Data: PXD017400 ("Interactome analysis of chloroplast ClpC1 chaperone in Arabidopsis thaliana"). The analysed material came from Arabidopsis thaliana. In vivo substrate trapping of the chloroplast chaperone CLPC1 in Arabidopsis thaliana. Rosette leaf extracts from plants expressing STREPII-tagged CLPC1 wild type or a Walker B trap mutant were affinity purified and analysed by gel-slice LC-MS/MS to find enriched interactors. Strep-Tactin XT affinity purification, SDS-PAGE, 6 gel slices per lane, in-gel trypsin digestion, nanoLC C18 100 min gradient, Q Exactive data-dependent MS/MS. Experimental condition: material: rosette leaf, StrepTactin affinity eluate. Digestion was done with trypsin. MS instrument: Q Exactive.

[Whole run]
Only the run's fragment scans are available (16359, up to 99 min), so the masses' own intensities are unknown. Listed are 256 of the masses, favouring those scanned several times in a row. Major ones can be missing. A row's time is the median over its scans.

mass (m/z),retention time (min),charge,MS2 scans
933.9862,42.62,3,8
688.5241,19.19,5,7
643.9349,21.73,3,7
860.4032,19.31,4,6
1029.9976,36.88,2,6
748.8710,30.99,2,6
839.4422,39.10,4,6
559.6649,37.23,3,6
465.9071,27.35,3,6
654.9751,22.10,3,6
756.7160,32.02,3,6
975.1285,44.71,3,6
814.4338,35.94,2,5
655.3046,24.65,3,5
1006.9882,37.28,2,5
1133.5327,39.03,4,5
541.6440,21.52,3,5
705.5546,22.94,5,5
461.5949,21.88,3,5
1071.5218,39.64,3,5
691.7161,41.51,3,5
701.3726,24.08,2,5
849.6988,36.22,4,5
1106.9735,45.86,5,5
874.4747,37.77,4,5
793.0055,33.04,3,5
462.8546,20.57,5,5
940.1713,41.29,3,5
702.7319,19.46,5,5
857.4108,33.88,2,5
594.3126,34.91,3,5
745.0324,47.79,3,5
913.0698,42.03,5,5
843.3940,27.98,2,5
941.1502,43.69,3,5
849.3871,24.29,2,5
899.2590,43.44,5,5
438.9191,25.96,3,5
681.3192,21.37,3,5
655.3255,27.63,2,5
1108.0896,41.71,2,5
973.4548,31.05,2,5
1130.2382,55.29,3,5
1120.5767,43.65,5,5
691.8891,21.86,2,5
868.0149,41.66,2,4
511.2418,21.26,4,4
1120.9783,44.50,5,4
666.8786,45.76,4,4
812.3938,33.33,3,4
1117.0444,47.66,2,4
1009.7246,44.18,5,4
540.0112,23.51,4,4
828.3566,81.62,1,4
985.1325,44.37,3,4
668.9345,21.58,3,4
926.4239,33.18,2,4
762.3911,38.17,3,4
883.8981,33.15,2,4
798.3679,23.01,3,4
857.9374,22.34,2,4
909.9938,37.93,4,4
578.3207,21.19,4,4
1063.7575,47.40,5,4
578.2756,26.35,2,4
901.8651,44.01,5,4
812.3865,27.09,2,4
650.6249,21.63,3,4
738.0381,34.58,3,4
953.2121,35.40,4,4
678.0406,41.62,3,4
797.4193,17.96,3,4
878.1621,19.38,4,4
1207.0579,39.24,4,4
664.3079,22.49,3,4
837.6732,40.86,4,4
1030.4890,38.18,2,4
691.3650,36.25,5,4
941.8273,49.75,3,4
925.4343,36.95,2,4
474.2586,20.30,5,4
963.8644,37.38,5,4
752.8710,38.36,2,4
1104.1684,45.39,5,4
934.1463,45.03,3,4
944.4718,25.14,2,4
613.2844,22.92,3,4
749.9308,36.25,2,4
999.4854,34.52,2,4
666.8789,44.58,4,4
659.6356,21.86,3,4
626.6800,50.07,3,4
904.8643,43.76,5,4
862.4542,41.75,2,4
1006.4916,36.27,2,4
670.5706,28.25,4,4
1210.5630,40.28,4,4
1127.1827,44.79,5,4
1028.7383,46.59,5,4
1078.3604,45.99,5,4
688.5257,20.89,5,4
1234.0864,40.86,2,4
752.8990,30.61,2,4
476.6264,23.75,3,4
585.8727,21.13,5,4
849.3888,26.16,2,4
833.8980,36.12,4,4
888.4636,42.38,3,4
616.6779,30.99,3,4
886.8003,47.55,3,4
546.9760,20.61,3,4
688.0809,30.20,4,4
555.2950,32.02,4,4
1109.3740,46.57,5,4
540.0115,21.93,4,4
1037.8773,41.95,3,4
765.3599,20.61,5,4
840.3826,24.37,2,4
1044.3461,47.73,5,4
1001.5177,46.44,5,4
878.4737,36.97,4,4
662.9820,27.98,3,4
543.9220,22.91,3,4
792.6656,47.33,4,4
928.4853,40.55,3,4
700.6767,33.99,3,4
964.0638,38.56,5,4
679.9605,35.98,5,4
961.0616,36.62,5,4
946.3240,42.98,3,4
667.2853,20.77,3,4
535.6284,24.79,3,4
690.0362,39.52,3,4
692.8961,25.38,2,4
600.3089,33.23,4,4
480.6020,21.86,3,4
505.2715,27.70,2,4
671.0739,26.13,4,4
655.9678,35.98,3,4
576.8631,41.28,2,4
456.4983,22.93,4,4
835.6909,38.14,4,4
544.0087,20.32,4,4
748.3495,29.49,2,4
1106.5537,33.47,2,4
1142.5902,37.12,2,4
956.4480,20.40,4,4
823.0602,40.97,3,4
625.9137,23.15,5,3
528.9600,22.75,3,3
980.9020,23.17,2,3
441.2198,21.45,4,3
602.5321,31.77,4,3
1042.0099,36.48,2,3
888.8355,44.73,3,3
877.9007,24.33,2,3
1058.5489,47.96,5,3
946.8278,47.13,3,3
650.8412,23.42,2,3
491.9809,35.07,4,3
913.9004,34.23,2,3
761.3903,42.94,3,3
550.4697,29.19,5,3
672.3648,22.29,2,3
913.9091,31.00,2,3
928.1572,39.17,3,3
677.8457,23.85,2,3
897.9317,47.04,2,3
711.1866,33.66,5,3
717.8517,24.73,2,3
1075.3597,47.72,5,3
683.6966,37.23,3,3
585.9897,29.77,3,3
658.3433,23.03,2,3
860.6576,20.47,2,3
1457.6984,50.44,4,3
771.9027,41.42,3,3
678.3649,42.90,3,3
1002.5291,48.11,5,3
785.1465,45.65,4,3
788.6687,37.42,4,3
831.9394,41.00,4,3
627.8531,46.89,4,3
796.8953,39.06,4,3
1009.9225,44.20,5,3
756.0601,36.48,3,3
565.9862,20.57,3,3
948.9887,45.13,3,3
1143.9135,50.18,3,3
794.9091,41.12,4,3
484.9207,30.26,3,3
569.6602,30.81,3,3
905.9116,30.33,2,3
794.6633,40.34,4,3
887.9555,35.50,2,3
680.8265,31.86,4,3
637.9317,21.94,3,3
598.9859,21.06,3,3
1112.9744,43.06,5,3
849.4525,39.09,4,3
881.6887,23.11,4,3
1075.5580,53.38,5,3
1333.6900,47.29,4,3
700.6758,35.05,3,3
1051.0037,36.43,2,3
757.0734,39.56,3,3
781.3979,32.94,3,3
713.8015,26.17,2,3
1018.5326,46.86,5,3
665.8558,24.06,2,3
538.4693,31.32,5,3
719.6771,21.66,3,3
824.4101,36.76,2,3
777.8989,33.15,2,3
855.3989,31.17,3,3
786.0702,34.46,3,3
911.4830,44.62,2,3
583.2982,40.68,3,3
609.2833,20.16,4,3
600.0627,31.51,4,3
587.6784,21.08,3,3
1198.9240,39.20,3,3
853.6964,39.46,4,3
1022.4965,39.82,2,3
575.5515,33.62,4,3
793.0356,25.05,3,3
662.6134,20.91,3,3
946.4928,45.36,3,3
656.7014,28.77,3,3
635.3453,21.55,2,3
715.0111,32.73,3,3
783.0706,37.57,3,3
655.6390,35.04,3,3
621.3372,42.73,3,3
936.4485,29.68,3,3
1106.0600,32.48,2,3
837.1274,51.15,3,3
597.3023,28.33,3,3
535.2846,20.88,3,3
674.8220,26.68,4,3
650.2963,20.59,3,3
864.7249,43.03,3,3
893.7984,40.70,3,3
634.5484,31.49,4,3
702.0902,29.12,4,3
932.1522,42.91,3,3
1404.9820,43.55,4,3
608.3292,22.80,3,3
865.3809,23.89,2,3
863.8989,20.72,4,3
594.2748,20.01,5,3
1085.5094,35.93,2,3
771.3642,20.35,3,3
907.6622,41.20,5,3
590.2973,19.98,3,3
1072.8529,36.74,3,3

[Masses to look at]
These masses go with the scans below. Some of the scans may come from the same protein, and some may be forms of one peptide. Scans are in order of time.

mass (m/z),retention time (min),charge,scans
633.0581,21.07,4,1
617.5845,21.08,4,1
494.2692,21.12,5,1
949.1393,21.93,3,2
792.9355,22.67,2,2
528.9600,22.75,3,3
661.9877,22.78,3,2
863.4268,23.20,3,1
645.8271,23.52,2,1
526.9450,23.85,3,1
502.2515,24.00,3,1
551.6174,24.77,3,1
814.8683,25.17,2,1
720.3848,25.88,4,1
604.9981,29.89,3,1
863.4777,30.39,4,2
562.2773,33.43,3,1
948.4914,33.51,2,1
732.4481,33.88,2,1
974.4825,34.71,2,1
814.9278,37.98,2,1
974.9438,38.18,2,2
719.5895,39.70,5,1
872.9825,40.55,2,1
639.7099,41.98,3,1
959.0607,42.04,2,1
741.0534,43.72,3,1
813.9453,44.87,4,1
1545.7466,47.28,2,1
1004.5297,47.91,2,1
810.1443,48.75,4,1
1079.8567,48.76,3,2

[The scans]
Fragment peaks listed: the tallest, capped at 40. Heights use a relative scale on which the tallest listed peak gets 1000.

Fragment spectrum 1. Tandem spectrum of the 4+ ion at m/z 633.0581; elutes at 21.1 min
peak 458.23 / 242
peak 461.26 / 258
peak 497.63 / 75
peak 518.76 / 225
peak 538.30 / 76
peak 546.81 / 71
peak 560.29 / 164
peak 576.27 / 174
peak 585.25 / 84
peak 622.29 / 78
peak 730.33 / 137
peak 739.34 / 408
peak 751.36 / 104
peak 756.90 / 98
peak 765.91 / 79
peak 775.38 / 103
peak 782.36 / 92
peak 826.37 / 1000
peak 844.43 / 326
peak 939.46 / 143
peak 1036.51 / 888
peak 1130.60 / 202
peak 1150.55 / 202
Putative IDs:
#1 ANQGLTHEEPSSKNPLSYDTQGR (fairly high)
Interpreted peaks:
| m/z | ion |
|---|---|
| 826.37 | y7 |
| 1036.51 | y9 |
| 739.34 | y6 |
| 461.26 | y4 |
| 518.76 | y9^2 |
| 1150.55 | y10 |
| 576.27 | y5 |
| 939.46 | y8 |
| 775.38 | y14^2 |

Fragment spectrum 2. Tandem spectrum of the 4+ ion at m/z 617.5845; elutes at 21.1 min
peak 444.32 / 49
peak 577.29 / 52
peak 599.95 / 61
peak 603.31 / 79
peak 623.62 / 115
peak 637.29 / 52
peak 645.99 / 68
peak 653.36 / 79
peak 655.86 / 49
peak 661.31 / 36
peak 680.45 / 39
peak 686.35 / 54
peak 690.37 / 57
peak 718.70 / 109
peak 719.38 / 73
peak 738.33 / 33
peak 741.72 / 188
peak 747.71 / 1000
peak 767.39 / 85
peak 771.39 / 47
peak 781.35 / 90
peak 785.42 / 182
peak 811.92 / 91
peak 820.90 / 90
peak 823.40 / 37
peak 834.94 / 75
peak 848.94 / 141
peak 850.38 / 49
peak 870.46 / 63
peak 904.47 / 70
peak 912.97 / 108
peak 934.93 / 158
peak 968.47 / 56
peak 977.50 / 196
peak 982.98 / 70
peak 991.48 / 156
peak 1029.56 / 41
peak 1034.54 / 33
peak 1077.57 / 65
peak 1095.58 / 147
Putative IDs:
#1 IISSIEQKEESKGNEDHVAIIK (fairly high)
Interpreted peaks:
| m/z | ion |
|---|---|
| 747.71 | y20^3 |
| 977.50 | y17^2 |
| 785.42 | y21^3 |
| 1095.58 | y10 |
| 848.94 | y15^2 |
| 718.70 | y19^3 |
| 912.97 | y16^2 |
| 904.47 | y16-NH3^2 |
| 1077.57 | y19^2 |
| 968.47 | y17-H2O^2 |
| 444.32 | y4 |
| 655.86 | y12^2 |
| 680.45 | y6 |

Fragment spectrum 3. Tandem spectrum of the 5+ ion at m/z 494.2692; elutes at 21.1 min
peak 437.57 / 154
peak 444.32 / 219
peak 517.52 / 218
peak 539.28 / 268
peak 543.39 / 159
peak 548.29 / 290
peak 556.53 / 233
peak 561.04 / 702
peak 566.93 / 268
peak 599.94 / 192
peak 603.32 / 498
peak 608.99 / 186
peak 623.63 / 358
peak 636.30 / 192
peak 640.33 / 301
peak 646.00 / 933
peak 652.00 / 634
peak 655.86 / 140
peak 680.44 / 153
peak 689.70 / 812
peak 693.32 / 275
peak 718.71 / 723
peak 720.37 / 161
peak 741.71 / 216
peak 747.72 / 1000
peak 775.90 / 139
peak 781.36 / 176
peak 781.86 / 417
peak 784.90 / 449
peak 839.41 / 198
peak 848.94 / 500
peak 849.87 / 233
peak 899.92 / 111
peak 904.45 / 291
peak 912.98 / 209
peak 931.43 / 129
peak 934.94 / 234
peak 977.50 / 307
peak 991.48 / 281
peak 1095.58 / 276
Same neutral mass as scan 2, in a different charge state and at about the same time. Shared peaks include scan 2's y6, y10, y12^2, y15^2, y16^2, y17^2, y19^3 and y20^3.
Putative IDs:
#1 IISSIEQKEESKGNEDHVAIIK (high)
Interpreted peaks:
| m/z | ion |
|---|---|
| 747.72 | y20^3 |
| 689.70 | y18^3 |
| 718.71 | y19^3 |
| 652.00 | y17^3 |
| 848.94 | y15^2 |
| 784.90 | y14^2 |
| 977.50 | y17^2 |
| 904.45 | y16-NH3^2 |
| 548.29 | y10^2 |
| 1095.58 | y10 |
| 539.28 | y10-H2O^2 |
| 444.32 | y4 |
| 912.98 | y16^2 |
| 608.99 | y16^3 |
| 720.37 | y13^2 |
| 543.39 | y5 |
| 437.57 | y12^3 |
| 680.44 | y6 |
| 655.86 | y12^2 |
| 775.90 | y14-H2O^2 |

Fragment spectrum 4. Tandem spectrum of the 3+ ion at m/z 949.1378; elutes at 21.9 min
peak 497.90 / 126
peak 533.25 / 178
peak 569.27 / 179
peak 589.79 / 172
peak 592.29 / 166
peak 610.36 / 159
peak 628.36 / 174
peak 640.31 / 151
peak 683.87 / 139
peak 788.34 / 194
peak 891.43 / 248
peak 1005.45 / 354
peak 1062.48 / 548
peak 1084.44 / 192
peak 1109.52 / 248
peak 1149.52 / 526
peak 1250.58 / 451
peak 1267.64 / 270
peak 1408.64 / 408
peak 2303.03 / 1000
Putative IDs:
#1 EKLASVPSGGGGGVAVASATSGGGGGGGASAAESK (fairly high)
Interpreted peaks:
| m/z | ion |
|---|---|
| 1062.48 | y14 |
| 1149.52 | y15 |
| 1250.58 | y16 |
| 1408.64 | y18 |
| 1005.45 | y13 |
| 1267.64 | b15 |
| 891.43 | y11 |
| 1109.52 | y29^2 |
| 628.36 | b6 |
| 592.29 | y6 |
| 610.36 | b6-H2O |
| 683.87 | b16^2 |

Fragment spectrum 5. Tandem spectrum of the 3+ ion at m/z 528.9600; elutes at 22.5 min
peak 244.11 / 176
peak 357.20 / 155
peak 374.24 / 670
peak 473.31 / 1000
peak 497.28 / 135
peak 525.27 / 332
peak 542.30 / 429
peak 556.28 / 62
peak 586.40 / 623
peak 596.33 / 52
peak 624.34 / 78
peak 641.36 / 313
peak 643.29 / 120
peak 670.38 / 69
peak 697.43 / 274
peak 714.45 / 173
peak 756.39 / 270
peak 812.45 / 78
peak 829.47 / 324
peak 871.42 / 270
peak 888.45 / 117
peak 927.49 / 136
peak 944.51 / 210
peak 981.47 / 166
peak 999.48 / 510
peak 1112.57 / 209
Putative IDs:
#1 LKDANVDDQIVLNK (high)
Interpreted peaks:
| m/z | ion |
|---|---|
| 473.31 | y4 |
| 374.24 | y3 |
| 586.40 | y5 |
| 999.48 | b9 |
| 542.30 | b5 |
| 525.27 | b5-NH3 |
| 829.47 | y7 |
| 641.36 | b6 |
| 697.43 | y6-NH3 |
| 871.42 | b8 |
| 756.39 | b7 |
| 944.51 | y8 |
| 1112.57 | b10 |
| 714.45 | y6 |
| 981.47 | b9-H2O |
| 927.49 | y8-NH3 |
| 624.34 | b6-NH3 |
| 812.45 | y7-NH3 |

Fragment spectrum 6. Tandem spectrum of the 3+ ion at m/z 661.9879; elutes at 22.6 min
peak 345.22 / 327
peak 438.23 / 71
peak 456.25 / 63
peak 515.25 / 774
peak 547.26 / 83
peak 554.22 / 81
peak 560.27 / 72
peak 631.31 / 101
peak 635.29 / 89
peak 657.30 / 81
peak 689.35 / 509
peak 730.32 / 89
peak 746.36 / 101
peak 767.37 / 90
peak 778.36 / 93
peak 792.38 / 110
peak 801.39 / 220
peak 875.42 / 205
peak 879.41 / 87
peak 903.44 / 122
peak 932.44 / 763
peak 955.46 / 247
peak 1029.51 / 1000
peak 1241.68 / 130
Putative IDs:
#1 VQKYEGSYPGWSQEPTK (fairly high)
Interpreted peaks:
| m/z | ion |
|---|---|
| 1029.51 | y9 |
| 515.25 | y9^2 |
| 932.44 | y8 |
| 689.35 | y6 |
| 345.22 | y3 |
| 955.46 | b8 |
| 875.42 | y7 |
| 792.38 | b7 |
| 631.31 | b5-NH3 |
| 456.25 | y4-H2O |

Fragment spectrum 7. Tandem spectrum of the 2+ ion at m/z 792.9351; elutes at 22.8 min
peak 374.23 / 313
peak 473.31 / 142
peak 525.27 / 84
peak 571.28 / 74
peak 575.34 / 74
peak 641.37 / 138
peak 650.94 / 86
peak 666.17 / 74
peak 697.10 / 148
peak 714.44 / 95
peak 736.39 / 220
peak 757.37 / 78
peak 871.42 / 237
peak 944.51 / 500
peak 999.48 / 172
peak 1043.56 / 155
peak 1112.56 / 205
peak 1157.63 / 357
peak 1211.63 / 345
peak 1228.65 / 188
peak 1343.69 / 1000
The same neutral mass as scan 5, in a different charge state and at about the same time. Shared peaks include scan 5's b6, b8, b9, b10, y3, y4, y6 and y8.
Putative IDs:
#1 LKDANVDDQIVLNK (high)
Interpreted peaks:
| m/z | ion |
|---|---|
| 1343.69 | y12 |
| 944.51 | y8 |
| 1157.63 | y10 |
| 1211.63 | b11 |
| 374.23 | y3 |
| 871.42 | b8 |
| 736.39 | y13^2 |
| 1112.56 | b10 |
| 1228.65 | y11 |
| 999.48 | b9 |
| 1043.56 | y9 |
| 473.31 | y4 |
| 641.37 | b6 |
| 714.44 | y6 |
| 525.27 | b5-NH3 |

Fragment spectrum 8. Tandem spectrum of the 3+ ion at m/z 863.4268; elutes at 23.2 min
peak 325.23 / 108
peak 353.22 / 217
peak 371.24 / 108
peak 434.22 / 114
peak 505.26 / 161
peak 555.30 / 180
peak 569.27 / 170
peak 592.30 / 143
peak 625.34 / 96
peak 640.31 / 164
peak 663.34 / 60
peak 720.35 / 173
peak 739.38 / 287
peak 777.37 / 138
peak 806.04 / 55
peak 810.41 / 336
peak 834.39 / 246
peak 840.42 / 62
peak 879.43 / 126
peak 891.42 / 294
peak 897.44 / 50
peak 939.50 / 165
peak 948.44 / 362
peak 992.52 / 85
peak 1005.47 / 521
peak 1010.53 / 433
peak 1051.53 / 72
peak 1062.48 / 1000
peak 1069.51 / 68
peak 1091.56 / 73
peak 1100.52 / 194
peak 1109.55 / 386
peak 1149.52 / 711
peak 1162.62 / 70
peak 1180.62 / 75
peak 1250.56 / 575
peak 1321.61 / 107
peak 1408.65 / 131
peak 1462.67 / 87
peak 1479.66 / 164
Against scan 4, the neutral mass is about 257.13 Da lighter. Recurring here: that scan's y6, y11, y13, y14, y15, y16 and y18. Moved by the same mass: scan 4's b15 to 1010.53 (b13 here).
Putative IDs:
#1 LASVPSGGGGGVAVASATSGGGGGGGASAAESK (high)
Interpreted peaks:
| m/z | ion |
|---|---|
| 1062.48 | y14 |
| 1149.52 | y15 |
| 1250.56 | y16 |
| 1005.47 | y13 |
| 1010.53 | b13 |
| 948.44 | y12 |
| 891.42 | y11 |
| 834.39 | y10 |
| 353.22 | b4-H2O |
| 1100.52 | y29-H2O^2 |
| 555.30 | b6 |
| 720.35 | y8 |
| 939.50 | b12 |
| 1479.66 | y19 |
| 505.26 | y5 |
| 592.30 | y6 |
| 777.37 | y9 |
| 1408.65 | y18 |
| 434.22 | y4 |
| 1321.61 | y17 |
| 992.52 | b13-H2O |
| 1180.62 | b15 |
| 1162.62 | b15-H2O |
| 840.42 | b11 |
| 663.34 | y7 |

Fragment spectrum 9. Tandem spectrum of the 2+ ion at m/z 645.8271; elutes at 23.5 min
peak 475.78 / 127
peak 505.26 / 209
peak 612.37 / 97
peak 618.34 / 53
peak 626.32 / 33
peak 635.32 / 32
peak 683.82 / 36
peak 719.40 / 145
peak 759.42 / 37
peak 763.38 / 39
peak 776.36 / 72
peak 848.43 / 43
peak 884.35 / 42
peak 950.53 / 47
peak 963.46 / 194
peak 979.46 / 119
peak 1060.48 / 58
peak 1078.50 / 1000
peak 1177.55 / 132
Putative IDs:
#1 IVDN[Deamidated]ETISVDGK (high)
Interpreted peaks:
| m/z | ion |
|---|---|
| 1078.50 | y10 |
| 505.26 | y5 |
| 963.46 | y9 |
| 719.40 | y7 |
| 1177.55 | y11 |
| 1060.48 | y10-H2O |
| 618.34 | y6 |
| 848.43 | y8 |

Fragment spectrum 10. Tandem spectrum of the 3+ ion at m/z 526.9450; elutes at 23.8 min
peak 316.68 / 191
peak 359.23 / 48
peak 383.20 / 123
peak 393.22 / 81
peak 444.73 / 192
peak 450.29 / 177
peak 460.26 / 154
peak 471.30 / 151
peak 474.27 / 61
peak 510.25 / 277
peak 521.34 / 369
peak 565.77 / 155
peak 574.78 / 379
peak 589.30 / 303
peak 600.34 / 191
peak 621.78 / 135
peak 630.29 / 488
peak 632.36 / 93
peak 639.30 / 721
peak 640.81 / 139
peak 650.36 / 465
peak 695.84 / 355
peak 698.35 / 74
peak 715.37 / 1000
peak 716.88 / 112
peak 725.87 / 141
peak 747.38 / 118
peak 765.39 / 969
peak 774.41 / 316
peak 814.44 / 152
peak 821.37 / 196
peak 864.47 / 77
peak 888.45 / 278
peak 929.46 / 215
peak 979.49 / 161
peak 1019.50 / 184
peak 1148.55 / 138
Putative IDs:
#1 KGLTAEDVN[Deamidated]EAFRK (high)
Interpreted peaks:
| m/z | ion |
|---|---|
| 715.37 | b7 |
| 765.39 | y6 |
| 630.29 | b12-NH3^2 |
| 650.36 | y5 |
| 929.46 | b9 |
| 316.68 | y5-H2O^2 |
| 600.34 | b6 |
| 450.29 | y3 |
| 979.49 | y8 |
| 814.44 | b8 |
| 471.30 | b5 |
| 725.87 | y13^2 |
| 640.81 | y11^2 |
| 383.20 | y6^2 |
| 747.38 | y6-H2O |
| 632.36 | y5-H2O |
| 864.47 | y7 |
| 698.35 | b7-NH3 |

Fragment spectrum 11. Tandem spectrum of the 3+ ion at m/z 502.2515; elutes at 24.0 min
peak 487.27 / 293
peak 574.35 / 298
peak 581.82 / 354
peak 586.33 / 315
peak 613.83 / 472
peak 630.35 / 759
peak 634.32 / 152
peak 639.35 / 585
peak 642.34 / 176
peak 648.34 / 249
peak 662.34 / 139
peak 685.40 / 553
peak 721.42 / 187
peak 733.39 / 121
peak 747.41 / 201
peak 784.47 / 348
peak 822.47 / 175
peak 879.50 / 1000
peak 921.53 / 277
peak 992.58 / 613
Putative IDs:
#1 YDSM[Oxidation]LGTFKAEVK (high)
Interpreted peaks:
| m/z | ion |
|---|---|
| 879.50 | y8 |
| 992.58 | y9 |
| 613.83 | y11^2 |
| 581.82 | y11-CH4SO^2 |
| 574.35 | y5 |
| 721.42 | y6 |
| 822.47 | y7 |
| 662.34 | y12-H2O^2 |
Likely interfering peptide: ILQAGVHVVVGTPGR, 3+, precursor 501.63. Ions: y5 487.27, y6 586.33, y7 685.40, y8 784.47, y9 921.53

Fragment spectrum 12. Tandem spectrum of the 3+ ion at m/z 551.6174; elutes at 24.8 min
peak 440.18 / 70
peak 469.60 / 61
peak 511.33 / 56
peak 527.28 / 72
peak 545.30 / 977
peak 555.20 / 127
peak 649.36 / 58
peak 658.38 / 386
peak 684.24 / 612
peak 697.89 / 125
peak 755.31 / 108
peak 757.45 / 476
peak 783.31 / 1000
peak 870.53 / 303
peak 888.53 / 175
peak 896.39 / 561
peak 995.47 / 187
Putative IDs:
#1 C[Propionamide]HQDEVLVLPETAK (medium)
Interpreted peaks:
| m/z | ion |
|---|---|
| 783.31 | b6 |
| 545.30 | y5 |
| 684.24 | b5 |
| 896.39 | b7 |
| 757.45 | y7 |
| 658.38 | y6 |
| 870.53 | y8 |
| 995.47 | b8 |
| 555.20 | b4 |
| 755.31 | a6 |
| 527.28 | y5-H2O |
| 440.18 | b3 |

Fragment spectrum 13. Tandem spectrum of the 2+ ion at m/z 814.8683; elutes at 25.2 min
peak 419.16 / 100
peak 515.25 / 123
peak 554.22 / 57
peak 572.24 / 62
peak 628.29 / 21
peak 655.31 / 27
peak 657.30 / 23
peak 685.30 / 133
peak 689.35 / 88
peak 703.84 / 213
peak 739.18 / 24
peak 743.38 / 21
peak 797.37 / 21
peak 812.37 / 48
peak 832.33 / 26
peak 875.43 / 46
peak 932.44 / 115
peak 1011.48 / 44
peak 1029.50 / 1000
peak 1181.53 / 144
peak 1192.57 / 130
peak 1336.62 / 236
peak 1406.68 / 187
Relative to scan 6, this peptide measures about 355.22 Da lighter. The peaks in common include that scan's y6, y7, y8, y9 and y9^2.
Putative IDs:
#1 YEGSYPGWSQEPTK (fairly high)
Interpreted peaks:
| m/z | ion |
|---|---|
| 1029.50 | y9 |
| 1336.62 | y12 |
| 685.30 | internal PGWSQE |
| 1192.57 | y10 |
| 515.25 | y9^2 |
| 932.44 | y8 |
| 419.16 | b4-H2O |
| 689.35 | y6 |
| 875.43 | y7 |
| 1011.48 | y9-H2O |

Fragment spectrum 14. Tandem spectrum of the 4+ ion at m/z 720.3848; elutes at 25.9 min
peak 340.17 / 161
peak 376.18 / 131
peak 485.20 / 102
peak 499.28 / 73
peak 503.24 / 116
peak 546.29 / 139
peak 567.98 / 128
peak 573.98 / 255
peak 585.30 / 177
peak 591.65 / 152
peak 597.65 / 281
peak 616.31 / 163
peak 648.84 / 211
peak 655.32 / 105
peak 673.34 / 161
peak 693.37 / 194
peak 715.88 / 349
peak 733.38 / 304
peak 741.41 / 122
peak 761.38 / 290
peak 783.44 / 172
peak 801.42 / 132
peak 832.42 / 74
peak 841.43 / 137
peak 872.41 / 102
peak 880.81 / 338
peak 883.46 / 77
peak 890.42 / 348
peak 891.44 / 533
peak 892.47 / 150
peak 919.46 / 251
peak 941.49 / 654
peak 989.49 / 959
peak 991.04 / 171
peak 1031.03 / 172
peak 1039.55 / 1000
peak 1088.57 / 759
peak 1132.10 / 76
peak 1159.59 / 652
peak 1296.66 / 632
Putative IDs:
#1 THTYIGKPVVTNATVHAVVESQGLNDK (high)
Interpreted peaks:
| m/z | ion |
|---|---|
| 1039.55 | y20^2 |
| 989.49 | y9 |
| 1088.57 | y10 |
| 941.49 | y18^2 |
| 1159.59 | y11 |
| 1296.66 | y12 |
| 715.88 | prec-H2O^4 |
| 890.42 | y8 |
| 880.81 | y25^3 |
| 733.38 | b14-H2O^2 |
| 761.38 | y7 |
| 597.65 | b17^3 |
| 573.98 | b16^3 |
| 648.84 | y12^2 |
| 693.37 | y20^3 |
| 1031.03 | y20-NH3^2 |
| 991.04 | y19^2 |
| 616.31 | b5 |
| 673.34 | b6 |
| 546.29 | y5 |
| 841.43 | y16^2 |
| 801.42 | b7 |
| 376.18 | y3 |
| 655.32 | b6-H2O |
| 872.41 | y8-H2O |
| 1132.10 | y22^2 |
| 832.42 | y16-H2O^2 |
| 499.28 | b9^2 |

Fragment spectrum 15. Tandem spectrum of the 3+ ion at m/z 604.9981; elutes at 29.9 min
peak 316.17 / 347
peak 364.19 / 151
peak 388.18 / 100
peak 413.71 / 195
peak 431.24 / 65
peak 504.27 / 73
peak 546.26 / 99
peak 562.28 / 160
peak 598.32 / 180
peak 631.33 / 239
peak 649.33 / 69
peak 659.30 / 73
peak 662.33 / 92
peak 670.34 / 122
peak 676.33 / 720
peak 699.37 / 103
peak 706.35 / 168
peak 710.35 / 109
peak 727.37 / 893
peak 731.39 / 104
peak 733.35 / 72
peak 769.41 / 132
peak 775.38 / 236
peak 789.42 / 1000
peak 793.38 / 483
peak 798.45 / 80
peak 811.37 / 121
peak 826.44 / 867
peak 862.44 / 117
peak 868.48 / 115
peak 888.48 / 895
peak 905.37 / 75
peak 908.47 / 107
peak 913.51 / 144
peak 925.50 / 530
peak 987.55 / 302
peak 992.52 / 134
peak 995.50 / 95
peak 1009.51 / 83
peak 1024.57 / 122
Putative IDs:
#1 K[Carbamidomethyl]DSPLEVVVLNDSGGVK (low)
#2 [Carbamidomethyl]-KDSPLEVVVLNDSGGVK (very low)
#3 KD[Carbamidomethyl]SPLEVVVLNDSGGVK (very low)
Localization is not certain.
Interpreted peaks under the best match:
| m/z | ion |
|---|---|
| 789.42 | y8 |
| 888.48 | y9 |
| 727.37 | b6 |
| 826.44 | b7 |
| 676.33 | y7 |
| 925.50 | b8 |
| 987.55 | y10 |
| 413.71 | b7^2 |
| 598.32 | b5 |
| 562.28 | y6 |
| 364.19 | b6^2 |
| 1024.57 | b9 |
| 908.47 | b8-NH3 |
| 699.37 | a6 |
| 388.18 | b3 |
| 504.27 | b9-NH3^2 |
| 659.30 | y7-NH3 |

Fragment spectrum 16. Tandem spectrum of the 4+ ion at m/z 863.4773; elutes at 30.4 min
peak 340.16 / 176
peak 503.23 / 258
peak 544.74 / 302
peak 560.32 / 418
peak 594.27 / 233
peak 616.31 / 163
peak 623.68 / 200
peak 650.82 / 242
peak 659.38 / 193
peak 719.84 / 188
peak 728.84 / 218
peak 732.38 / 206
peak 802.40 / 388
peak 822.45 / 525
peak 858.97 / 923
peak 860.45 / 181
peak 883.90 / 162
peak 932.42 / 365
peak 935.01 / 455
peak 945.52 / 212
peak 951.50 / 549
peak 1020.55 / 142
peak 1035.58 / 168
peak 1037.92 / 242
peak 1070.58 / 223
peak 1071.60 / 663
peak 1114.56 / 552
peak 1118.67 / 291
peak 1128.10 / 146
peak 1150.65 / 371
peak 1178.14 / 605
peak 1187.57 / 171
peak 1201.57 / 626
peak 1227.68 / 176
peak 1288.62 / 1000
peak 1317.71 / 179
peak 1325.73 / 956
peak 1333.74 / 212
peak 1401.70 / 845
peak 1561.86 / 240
Relative to scan 14, the neutral mass is about 572.37 Da heavier. The peaks in common include that scan's b5. Shifted by that mass, divided by the ion's charge: scan 14's y5 to 1118.67 (y10 here), y7 to 1333.74 (y12 here), y9 to 1561.86 (y14 here), y12^2 to 935.01 (y17^2 here), y18^2 to 1227.68 (y23^2 here).
Putative IDs:
#1 THTYIGKPVVTNATVHAVVESQGLNDKVVVFK (fairly high)
Interpreted peaks:
| m/z | ion |
|---|---|
| 1325.73 | y25^2 |
| 858.97 | prec-H2O^4 |
| 1071.60 | y30^3 |
| 1178.14 | y22^2 |
| 822.45 | y15-NH3^2 |
| 935.01 | y17^2 |
| 1118.67 | y10 |
| 503.23 | b4 |
| 1037.92 | y29^3 |
| 1561.86 | y14 |
| 1070.58 | y20^2 |
| 945.52 | b18^2 |
| 1333.74 | y12 |
| 623.68 | y17^3 |
| 860.45 | b16^2 |
| 340.16 | b3 |
| 1227.68 | y23^2 |
| 616.31 | b5 |

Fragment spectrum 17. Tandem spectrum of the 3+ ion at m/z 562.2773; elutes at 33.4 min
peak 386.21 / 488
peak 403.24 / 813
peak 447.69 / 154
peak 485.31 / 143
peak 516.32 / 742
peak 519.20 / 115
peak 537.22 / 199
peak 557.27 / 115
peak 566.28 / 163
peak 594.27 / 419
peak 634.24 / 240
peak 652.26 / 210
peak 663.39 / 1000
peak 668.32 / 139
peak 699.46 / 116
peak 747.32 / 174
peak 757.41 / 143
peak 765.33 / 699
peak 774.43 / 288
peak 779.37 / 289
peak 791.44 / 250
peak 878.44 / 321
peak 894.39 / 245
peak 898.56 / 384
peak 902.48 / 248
Putative IDs:
#1 TNTDSIFDIGMETIK (very low)
Interpreted peaks:
| m/z | ion |
|---|---|
| 779.37 | b7 |
| 791.44 | y7 |
| 894.39 | b8 |
| 519.20 | b5 |

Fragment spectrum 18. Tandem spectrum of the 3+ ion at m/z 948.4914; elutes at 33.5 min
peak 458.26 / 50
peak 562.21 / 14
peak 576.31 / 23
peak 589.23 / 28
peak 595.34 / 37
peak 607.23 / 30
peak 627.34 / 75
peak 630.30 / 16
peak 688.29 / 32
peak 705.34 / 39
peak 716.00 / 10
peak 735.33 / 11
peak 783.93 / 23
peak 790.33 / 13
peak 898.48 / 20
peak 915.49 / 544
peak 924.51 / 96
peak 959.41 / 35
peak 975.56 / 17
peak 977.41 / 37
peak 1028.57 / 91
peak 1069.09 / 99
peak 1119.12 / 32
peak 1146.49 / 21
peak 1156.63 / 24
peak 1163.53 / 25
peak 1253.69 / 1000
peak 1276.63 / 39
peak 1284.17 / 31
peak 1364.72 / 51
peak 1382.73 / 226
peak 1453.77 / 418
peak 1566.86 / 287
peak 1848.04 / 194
Putative IDs:
#1 FEDNTVTSTPAIIAEPQIPIESDKAR with an M+1 precursor (high)
Interpreted peaks:
| m/z | ion |
|---|---|
| 1253.69 | y11 |
| 915.49 | y8 |
| 1453.77 | y13 |
| 1566.86 | y14 |
| 1382.73 | y12 |
| 1848.04 | y17 |
| 1069.09 | y20^2 |
| 924.51 | y17^2 |
| 1028.57 | y9 |
| 627.34 | y11^2 |
| 1364.72 | y12-H2O |
| 458.26 | y8^2 |
| 1276.63 | b12 |
| 705.34 | y6 |
| 595.34 | internal PAIIAE |
| 977.41 | b9-H2O |
| 688.29 | b6-H2O |
| 607.23 | b5 |
| 589.23 | b5-H2O |
| 1163.53 | b11 |
| 1156.63 | y10 |
| 783.93 | y14^2 |
| 576.31 | y5 |
| 1146.49 | b11-NH3 |
| 898.48 | y8-NH3 |
| 790.33 | b7-NH3 |

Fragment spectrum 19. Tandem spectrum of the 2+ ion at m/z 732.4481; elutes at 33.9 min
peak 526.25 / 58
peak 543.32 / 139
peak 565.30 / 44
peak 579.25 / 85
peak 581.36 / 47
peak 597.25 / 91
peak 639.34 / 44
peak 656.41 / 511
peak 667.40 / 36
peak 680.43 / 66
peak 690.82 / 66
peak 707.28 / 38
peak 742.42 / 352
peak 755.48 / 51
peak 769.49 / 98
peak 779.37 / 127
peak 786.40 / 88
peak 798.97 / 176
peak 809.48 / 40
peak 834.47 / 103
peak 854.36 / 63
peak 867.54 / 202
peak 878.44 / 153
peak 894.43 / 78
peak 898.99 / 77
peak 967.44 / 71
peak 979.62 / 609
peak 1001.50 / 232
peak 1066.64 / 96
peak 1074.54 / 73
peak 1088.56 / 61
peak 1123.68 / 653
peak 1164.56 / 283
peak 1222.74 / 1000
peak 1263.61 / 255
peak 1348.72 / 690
Putative IDs:
#1 LQVGSPIIIVEAPK (fairly high)
Interpreted peaks:
| m/z | ion |
|---|---|
| 1222.74 | y12 |
| 1123.68 | y11 |
| 979.62 | y9 |
| 543.32 | y5 |
| 769.49 | y7 |
| 1066.64 | y10 |
| 565.30 | b6-NH3 |
| 667.40 | y13-NH3^2 |

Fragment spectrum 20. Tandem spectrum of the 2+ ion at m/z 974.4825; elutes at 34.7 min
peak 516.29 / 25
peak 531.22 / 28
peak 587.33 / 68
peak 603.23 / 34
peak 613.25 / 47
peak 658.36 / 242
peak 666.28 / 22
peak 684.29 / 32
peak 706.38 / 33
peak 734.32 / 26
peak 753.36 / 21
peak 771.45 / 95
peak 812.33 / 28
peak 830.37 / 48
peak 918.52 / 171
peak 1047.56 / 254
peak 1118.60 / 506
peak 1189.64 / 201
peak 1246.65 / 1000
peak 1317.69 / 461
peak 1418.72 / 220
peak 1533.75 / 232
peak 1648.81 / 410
Putative IDs:
#1 EAVDDTAGAAEFIAANNIR (high)
Interpreted peaks:
| m/z | ion |
|---|---|
| 1246.65 | y12 |
| 1118.60 | y10 |
| 1317.69 | y13 |
| 1648.81 | y16 |
| 1047.56 | y9 |
| 658.36 | y6 |
| 1533.75 | y15 |
| 1418.72 | y14 |
| 1189.64 | y11 |
| 918.52 | y8 |
| 771.45 | y7 |
| 587.33 | y5 |
| 613.25 | b6-H2O |
| 684.29 | b7-H2O |
| 812.33 | b9-H2O |
| 516.29 | y4 |

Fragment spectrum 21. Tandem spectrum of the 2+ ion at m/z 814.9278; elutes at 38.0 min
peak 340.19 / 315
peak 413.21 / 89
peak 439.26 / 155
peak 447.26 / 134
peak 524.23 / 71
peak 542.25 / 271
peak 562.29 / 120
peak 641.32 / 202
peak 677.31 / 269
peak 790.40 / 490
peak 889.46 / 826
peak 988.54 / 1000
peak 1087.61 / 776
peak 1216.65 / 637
Putative IDs:
#1 DSPLEVVVLN[Deamidated]DSGGVK (high)
Interpreted peaks:
| m/z | ion |
|---|---|
| 988.54 | y10 |
| 889.46 | y9 |
| 1087.61 | y11 |
| 1216.65 | y12 |
| 790.40 | y8 |
| 340.19 | internal PLE |
| 542.25 | b5 |
| 677.31 | y7 |
| 641.32 | b6 |
| 447.26 | y5 |
| 562.29 | y6 |
| 413.21 | b4 |
| 524.23 | b5-H2O |

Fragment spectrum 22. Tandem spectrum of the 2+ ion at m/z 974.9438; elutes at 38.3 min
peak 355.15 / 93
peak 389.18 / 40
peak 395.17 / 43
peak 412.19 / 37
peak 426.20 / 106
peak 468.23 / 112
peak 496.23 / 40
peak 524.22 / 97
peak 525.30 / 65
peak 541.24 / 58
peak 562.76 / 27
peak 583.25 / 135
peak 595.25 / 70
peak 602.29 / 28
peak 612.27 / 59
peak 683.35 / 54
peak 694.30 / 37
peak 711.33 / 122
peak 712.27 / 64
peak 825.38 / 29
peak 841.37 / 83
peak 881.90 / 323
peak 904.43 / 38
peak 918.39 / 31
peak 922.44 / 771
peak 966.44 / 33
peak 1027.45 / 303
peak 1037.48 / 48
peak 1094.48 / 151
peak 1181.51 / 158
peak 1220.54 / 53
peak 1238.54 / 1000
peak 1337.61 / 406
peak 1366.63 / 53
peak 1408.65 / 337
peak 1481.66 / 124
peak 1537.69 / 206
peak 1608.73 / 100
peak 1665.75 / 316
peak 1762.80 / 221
Putative IDs:
#1 WPGAEAVGSGDPLEDFC[Propionamide]K (medium)
Interpreted peaks:
| m/z | ion |
|---|---|
| 1238.54 | y11 |
| 922.44 | y7 |
| 1337.61 | y12 |
| 1408.65 | y13 |
| 881.90 | y17^2 |
| 1665.75 | y16 |
| 1027.45 | b11 |
| 1762.80 | y17 |
| 1537.69 | y14 |
| 1181.51 | y10 |
| 1094.48 | y9 |
| 583.25 | y4 |
| 1481.66 | b15 |
| 468.23 | y3 |
| 426.20 | internal PGAEA |
| 1608.73 | y15 |
| 541.24 | b5 |
| 1220.54 | y11-H2O |
| 1366.63 | b14 |
| 1037.48 | y8 |
| 904.43 | y7-H2O |
| 966.44 | prec-NH3^2 |
| 825.38 | y6 |

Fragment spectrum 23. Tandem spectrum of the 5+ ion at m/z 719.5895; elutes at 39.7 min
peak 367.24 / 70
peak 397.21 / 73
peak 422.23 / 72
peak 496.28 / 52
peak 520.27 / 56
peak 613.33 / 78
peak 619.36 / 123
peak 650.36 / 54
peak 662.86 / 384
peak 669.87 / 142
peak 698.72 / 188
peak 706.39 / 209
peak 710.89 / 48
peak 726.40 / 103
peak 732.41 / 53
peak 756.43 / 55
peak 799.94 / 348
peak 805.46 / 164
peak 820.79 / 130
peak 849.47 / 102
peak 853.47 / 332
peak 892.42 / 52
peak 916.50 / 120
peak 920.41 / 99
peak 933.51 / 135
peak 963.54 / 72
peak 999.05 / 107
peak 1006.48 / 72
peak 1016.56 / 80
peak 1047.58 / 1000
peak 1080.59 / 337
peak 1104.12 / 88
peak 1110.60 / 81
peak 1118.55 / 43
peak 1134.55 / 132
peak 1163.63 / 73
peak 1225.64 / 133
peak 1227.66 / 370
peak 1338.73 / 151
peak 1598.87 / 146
Putative IDs:
#1 ITFSEKGNEQPGVIPADLVFIIDEKPHPVFTR (fairly high)
Interpreted peaks:
| m/z | ion |
|---|---|
| 1047.58 | y18^2 |
| 799.94 | y13^2 |
| 853.47 | y7 |
| 698.72 | y18^3 |
| 1338.73 | y11 |
| 1598.87 | y13 |
| 669.87 | y11^2 |
| 1225.64 | y10 |
| 1134.55 | b10 |
| 820.79 | y22^3 |
| 619.36 | y5 |
| 999.05 | y17^2 |
| 726.40 | y12^2 |
| 849.47 | y14^2 |
| 1104.12 | y19^2 |
| 1110.60 | y9 |
| 1006.48 | b9 |
| 963.54 | y16^2 |
| 367.24 | internal PGVI |
| 756.43 | y6 |

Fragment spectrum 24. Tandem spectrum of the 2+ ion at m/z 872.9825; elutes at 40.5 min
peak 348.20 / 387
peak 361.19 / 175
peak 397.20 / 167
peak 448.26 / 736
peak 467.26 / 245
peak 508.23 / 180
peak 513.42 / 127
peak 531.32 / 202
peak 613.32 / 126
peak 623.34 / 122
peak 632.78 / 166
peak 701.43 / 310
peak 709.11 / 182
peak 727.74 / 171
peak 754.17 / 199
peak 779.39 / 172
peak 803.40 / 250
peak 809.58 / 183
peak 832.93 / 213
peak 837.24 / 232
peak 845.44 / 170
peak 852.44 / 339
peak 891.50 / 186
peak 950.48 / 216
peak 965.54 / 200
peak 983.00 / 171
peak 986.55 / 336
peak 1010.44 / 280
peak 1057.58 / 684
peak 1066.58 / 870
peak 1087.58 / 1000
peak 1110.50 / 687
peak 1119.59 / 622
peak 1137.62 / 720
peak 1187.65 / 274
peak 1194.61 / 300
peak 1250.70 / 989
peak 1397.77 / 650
Putative IDs:
#1 YALFLATLDSEFVKK (fairly high)
Interpreted peaks:
| m/z | ion |
|---|---|
| 1250.70 | y11 |
| 1066.58 | y9 |
| 1137.62 | y10 |
| 1397.77 | y12 |
| 1119.59 | y10-H2O |
| 348.20 | b3 |
| 852.44 | y7 |
| 965.54 | y8 |

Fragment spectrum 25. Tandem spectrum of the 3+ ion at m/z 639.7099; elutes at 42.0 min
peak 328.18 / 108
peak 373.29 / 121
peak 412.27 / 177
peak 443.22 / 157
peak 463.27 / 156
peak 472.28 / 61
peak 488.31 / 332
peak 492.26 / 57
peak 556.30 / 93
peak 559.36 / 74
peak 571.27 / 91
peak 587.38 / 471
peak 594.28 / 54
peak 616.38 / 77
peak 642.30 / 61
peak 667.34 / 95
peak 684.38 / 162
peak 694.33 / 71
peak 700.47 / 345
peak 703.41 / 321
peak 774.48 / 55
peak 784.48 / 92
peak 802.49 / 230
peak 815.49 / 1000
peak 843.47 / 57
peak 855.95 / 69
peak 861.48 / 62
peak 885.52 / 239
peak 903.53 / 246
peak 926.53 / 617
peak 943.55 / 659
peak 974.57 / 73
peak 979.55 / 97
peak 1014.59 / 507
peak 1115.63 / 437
Putative IDs:
#1 GKLIFGSVTAQDLVDIIK (high)
Interpreted peaks:
| m/z | ion |
|---|---|
| 815.49 | y7 |
| 943.55 | y8 |
| 926.53 | y8-NH3 |
| 1014.59 | y9 |
| 587.38 | y5 |
| 1115.63 | y10 |
| 700.47 | y6 |
| 488.31 | y4 |
| 703.41 | b7 |
| 903.53 | b9 |
| 885.52 | b9-H2O |
| 802.49 | b8 |
| 463.27 | y8-H2O^2 |
| 784.48 | b8-H2O |
| 616.38 | b6 |
| 559.36 | b5 |
| 974.57 | b10 |
| 472.28 | y8^2 |
| 774.48 | a8 |

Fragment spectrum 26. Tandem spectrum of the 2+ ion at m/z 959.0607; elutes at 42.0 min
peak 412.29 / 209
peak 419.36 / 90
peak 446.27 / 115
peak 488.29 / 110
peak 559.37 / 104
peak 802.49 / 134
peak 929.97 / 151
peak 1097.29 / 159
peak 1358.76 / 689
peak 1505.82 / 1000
Putative IDs:
#1 GKLIFGSVTAQDLVDIIK (low)
Interpreted peaks:
| m/z | ion |
|---|---|
| 1505.82 | y14 |
| 1358.76 | y13 |
| 412.29 | b4 |
| 802.49 | b8 |
| 559.37 | b5 |

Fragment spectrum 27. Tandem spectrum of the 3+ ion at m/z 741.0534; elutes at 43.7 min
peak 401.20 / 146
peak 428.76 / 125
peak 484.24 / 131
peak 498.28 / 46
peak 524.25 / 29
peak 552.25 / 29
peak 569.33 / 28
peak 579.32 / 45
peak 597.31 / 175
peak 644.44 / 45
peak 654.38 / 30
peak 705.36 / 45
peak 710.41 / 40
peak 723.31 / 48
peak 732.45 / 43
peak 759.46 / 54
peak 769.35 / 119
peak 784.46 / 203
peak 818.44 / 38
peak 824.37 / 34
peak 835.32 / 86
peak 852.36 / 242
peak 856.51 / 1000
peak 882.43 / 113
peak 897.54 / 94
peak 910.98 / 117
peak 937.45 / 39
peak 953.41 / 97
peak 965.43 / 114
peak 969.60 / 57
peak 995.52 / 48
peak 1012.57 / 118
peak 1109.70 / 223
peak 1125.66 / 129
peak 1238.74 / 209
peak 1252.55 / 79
Putative IDs:
#1 DAITPGSYFGNEIPDSIAIIK (fairly high)
Interpreted peaks:
| m/z | ion |
|---|---|
| 856.51 | y8 |
| 401.20 | b4 |
| 484.24 | internal PDSIA |
| 428.76 | y8^2 |
| 910.98 | y17^2 |
| 1252.55 | b12 |
| 969.60 | y9 |
| 759.46 | y7 |
| 644.44 | y6 |
| 552.25 | internal PGSYF |

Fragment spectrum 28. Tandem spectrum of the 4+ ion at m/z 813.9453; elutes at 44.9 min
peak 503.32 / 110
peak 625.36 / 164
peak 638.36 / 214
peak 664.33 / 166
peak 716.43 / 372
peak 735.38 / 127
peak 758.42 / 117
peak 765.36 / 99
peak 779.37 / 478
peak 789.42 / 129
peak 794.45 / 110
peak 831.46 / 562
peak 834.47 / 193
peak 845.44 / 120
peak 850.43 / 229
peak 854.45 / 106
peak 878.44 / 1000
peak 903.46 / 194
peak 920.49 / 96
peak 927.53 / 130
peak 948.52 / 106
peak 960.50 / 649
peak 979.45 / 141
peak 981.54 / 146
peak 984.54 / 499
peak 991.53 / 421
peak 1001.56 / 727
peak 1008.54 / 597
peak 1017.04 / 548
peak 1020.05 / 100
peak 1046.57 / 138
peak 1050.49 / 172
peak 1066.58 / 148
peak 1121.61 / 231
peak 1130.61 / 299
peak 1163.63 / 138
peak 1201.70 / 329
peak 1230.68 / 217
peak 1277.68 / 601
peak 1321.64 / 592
Putative IDs:
#1 VPTPNVSVVDLVINVEKKGLTAEDVNEAFR (fairly high)
Interpreted peaks:
| m/z | ion |
|---|---|
| 960.50 | y17^2 |
| 1008.54 | b10 |
| 1321.64 | y12 |
| 1017.04 | y18^2 |
| 991.53 | b10-NH3 |
| 1121.61 | b11 |
| 903.46 | y16^2 |
| 1050.49 | y9 |
| 1066.58 | y19^2 |
| 979.45 | y8 |
| 789.42 | y14^2 |
| 735.38 | y6 |
| 845.44 | y15-NH3^2 |
| 794.45 | b8 |

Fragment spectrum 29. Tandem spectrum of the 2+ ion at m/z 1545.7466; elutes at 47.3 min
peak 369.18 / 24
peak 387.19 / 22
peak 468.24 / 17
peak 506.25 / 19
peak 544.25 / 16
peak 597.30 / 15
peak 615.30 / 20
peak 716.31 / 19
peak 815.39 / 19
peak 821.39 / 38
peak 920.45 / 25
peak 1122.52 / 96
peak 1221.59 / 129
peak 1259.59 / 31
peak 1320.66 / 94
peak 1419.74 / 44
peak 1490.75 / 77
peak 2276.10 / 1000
Putative IDs:
#1 AESVVEAEPETTDIEAVVVSDVSEVTEEK (fairly high)
Interpreted peaks:
| m/z | ion |
|---|---|
| 2276.10 | y21 |
| 1221.59 | y11 |
| 1122.52 | y10 |
| 1320.66 | y12 |
| 1490.75 | y14 |
| 1419.74 | y13 |
| 821.39 | y7 |
| 920.45 | y8 |
| 369.18 | b4-H2O |
| 387.19 | b4 |
| 615.30 | b6 |
| 506.25 | y4 |
| 815.39 | b8 |
| 468.24 | b5-H2O |
| 597.30 | b6-H2O |

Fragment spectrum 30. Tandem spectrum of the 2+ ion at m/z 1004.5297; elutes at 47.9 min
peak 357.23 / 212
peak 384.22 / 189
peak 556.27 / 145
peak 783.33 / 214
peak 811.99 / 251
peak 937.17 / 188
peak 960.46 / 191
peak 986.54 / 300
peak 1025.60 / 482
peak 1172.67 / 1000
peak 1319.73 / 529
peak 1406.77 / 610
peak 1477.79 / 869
Putative IDs:
#1 SSIGGEASFFDAVAAQIIPK (fairly high)
Interpreted peaks:
| m/z | ion |
|---|---|
| 1172.67 | y11 |
| 1477.79 | y14 |
| 1406.77 | y13 |
| 1319.73 | y12 |
| 1025.60 | y10 |

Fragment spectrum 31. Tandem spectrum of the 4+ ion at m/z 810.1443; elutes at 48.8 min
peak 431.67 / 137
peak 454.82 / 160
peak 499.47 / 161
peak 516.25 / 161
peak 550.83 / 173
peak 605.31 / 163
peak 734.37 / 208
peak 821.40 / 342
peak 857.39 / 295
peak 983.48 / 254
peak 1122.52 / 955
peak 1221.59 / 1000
Relative to scan 29, this peptide measures about 147.07 Da heavier. Recurring here: that scan's y7, y10 and y11.
Putative IDs:
#1 FAESVVEAEPETTDIEAVVVSDVSEVTEEK (low)
Interpreted peaks:
| m/z | ion |
|---|---|
| 1221.59 | y11 |
| 1122.52 | y10 |
| 821.40 | y7 |
| 605.31 | y5 |
| 516.25 | b5-H2O |

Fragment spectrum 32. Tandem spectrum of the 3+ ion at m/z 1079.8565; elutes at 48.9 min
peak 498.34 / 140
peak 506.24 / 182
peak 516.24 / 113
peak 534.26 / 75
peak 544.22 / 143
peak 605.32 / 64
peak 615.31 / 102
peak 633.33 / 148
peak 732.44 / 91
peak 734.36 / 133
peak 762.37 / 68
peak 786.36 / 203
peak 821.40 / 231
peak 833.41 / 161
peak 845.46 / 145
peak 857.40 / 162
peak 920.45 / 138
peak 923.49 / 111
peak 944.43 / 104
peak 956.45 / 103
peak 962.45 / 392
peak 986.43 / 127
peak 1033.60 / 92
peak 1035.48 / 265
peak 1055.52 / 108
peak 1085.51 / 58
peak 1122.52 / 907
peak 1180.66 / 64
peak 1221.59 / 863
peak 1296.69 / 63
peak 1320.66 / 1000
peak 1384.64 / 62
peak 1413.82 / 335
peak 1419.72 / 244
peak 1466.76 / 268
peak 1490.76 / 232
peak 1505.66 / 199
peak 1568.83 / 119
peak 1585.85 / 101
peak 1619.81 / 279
Relative to scan 29, the neutral mass is about 147.07 Da heavier. Shared peaks include that scan's y4, y7, y8, y10, y11, y12, y13 and y14. Shifted by that mass: scan 29's b4 to 534.26 (b5 here), b6 to 762.37 (b7 here), b8 to 962.45 (b9 here).
Putative IDs:
#1 FAESVVEAEPETTDIEAVVVSDVSEVTEEK (high)
Interpreted peaks:
| m/z | ion |
|---|---|
| 1320.66 | y12 |
| 1122.52 | y10 |
| 1221.59 | y11 |
| 962.45 | b9 |
| 1619.81 | y15 |
| 1035.48 | y9 |
| 1419.72 | y13 |
| 1490.76 | y14 |
| 821.40 | y7 |
| 1505.66 | b14 |
| 506.24 | y4 |
| 833.41 | b8 |
| 633.33 | b6 |
| 920.45 | y8 |
| 734.36 | y6 |
| 516.24 | b5-H2O |
| 944.43 | b9-H2O |
| 615.31 | b6-H2O |
| 534.26 | b5 |
| 762.37 | b7 |
| 605.32 | y5 |

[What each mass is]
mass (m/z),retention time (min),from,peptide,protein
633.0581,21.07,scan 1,ANQGLTHEEPSSKNPLSYDTQGR,BIM2
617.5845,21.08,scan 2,IISSIEQKEESKGNEDHVAIIK,GRF3
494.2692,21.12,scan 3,IISSIEQKEESKGNEDHVAIIK,GRF3
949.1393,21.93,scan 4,EKLASVPSGGGGGVAVASATSGGGGGGGASAAESK,RPP2B
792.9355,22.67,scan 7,LKDANVDDQIVLNK,RPL21
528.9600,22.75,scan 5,LKDANVDDQIVLNK,RPL21
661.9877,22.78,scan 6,VQKYEGSYPGWSQEPTK,BIM2
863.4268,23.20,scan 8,LASVPSGGGGGVAVASATSGGGGGGGASAAESK,RPP2B
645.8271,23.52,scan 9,IVDN[Deamidated]ETISVDGK,GAPB
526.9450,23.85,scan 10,KGLTAEDVN[Deamidated]EAFRK,GAPB
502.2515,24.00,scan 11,YDSM[Oxidation]LGTFKAEVK,GAPB
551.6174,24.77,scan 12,C[Propionamide]HQDEVLVLPETAK (uncertain),"GGP1, if the peptide is right"
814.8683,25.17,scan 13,YEGSYPGWSQEPTK,BIM2
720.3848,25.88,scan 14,THTYIGKPVVTNATVHAVVESQGLNDK,RPL21
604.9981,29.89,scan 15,K[Carbamidomethyl]DSPLEVVVLNDSGGVK (only a guess),"GAPB, if the peptide is right"
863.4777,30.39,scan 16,THTYIGKPVVTNATVHAVVESQGLNDKVVVFK,RPL21
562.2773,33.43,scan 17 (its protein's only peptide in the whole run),TNTDSIFDIGMETIK (only a guess),"IREG3, if the peptide is right (rests on one peptide)"
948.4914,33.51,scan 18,FEDNTVTSTPAIIAEPQIPIESDKAR with an M+1 precursor,BIM2
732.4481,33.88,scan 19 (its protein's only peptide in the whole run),LQVGSPIIIVEAPK,CRR42 (rests on one peptide)
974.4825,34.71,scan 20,EAVDDTAGAAEFIAANNIR,ADT3
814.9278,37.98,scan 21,DSPLEVVVLN[Deamidated]DSGGVK,GAPB
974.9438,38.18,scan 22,WPGAEAVGSGDPLEDFC[Propionamide]K (uncertain),"GAPB, if the peptide is right"
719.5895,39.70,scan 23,ITFSEKGNEQPGVIPADLVFIIDEKPHPVFTR,At2g20550 (Q9SIL4)
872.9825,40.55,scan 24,YALFLATLDSEFVKK,GGP1
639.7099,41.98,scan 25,GKLIFGSVTAQDLVDIIK,RPL9
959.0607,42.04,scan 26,GKLIFGSVTAQDLVDIIK (uncertain),"RPL9, if the peptide is right"
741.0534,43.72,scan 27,DAITPGSYFGNEIPDSIAIIK,GGP1
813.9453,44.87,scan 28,VPTPNVSVVDLVINVEKKGLTAEDVNEAFR,GAPB
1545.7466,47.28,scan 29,AESVVEAEPETTDIEAVVVSDVSEVTEEK,RPL21
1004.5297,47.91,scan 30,SSIGGEASFFDAVAAQIIPK,GAPB
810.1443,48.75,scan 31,FAESVVEAEPETTDIEAVVVSDVSEVTEEK (uncertain),"RPL21, if the peptide is right"
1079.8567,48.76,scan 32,FAESVVEAEPETTDIEAVVVSDVSEVTEEK,RPL21

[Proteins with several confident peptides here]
- Scans 1, 6, 13 and 18: 4 peptides of Transcription factor BIM2 (BIM2, Q9CAA4). These scans cover residues 99-115, 150-175 and 271-293 of its 311 residues.
- Scans 4 and 8: 2 peptides of Large ribosomal subunit protein P2y (RPP2B, Q9SLF7). These scans cover residues 60-94 of its 115 residues.
- Scans 5, 7, 14, 16, 29 and 32: 5 peptides of Large ribosomal subunit protein bL21c (RPL21, P51412). These scans cover residues 65-94, 124-137 and 145-176 of its 220 residues. Scan 31 may belong here too.
- Scans 9, 10, 11, 21, 28 and 30: 6 peptides of Glyceraldehyde-3-phosphate dehydrogenase GAPB, chloroplastic (GAPB, P25857). These scans cover residues 47-66, 105-120, 128-152 and 317-347 of its 447 residues. Scans 15 and 22 may belong here too.
- Scans 24 and 27: 2 peptides of Gamma-glutamyl peptidase 1 (GGP1, Q9M0A7). These scans cover residues 7-21 and 133-153 of its 250 residues. Scan 12 may belong here too.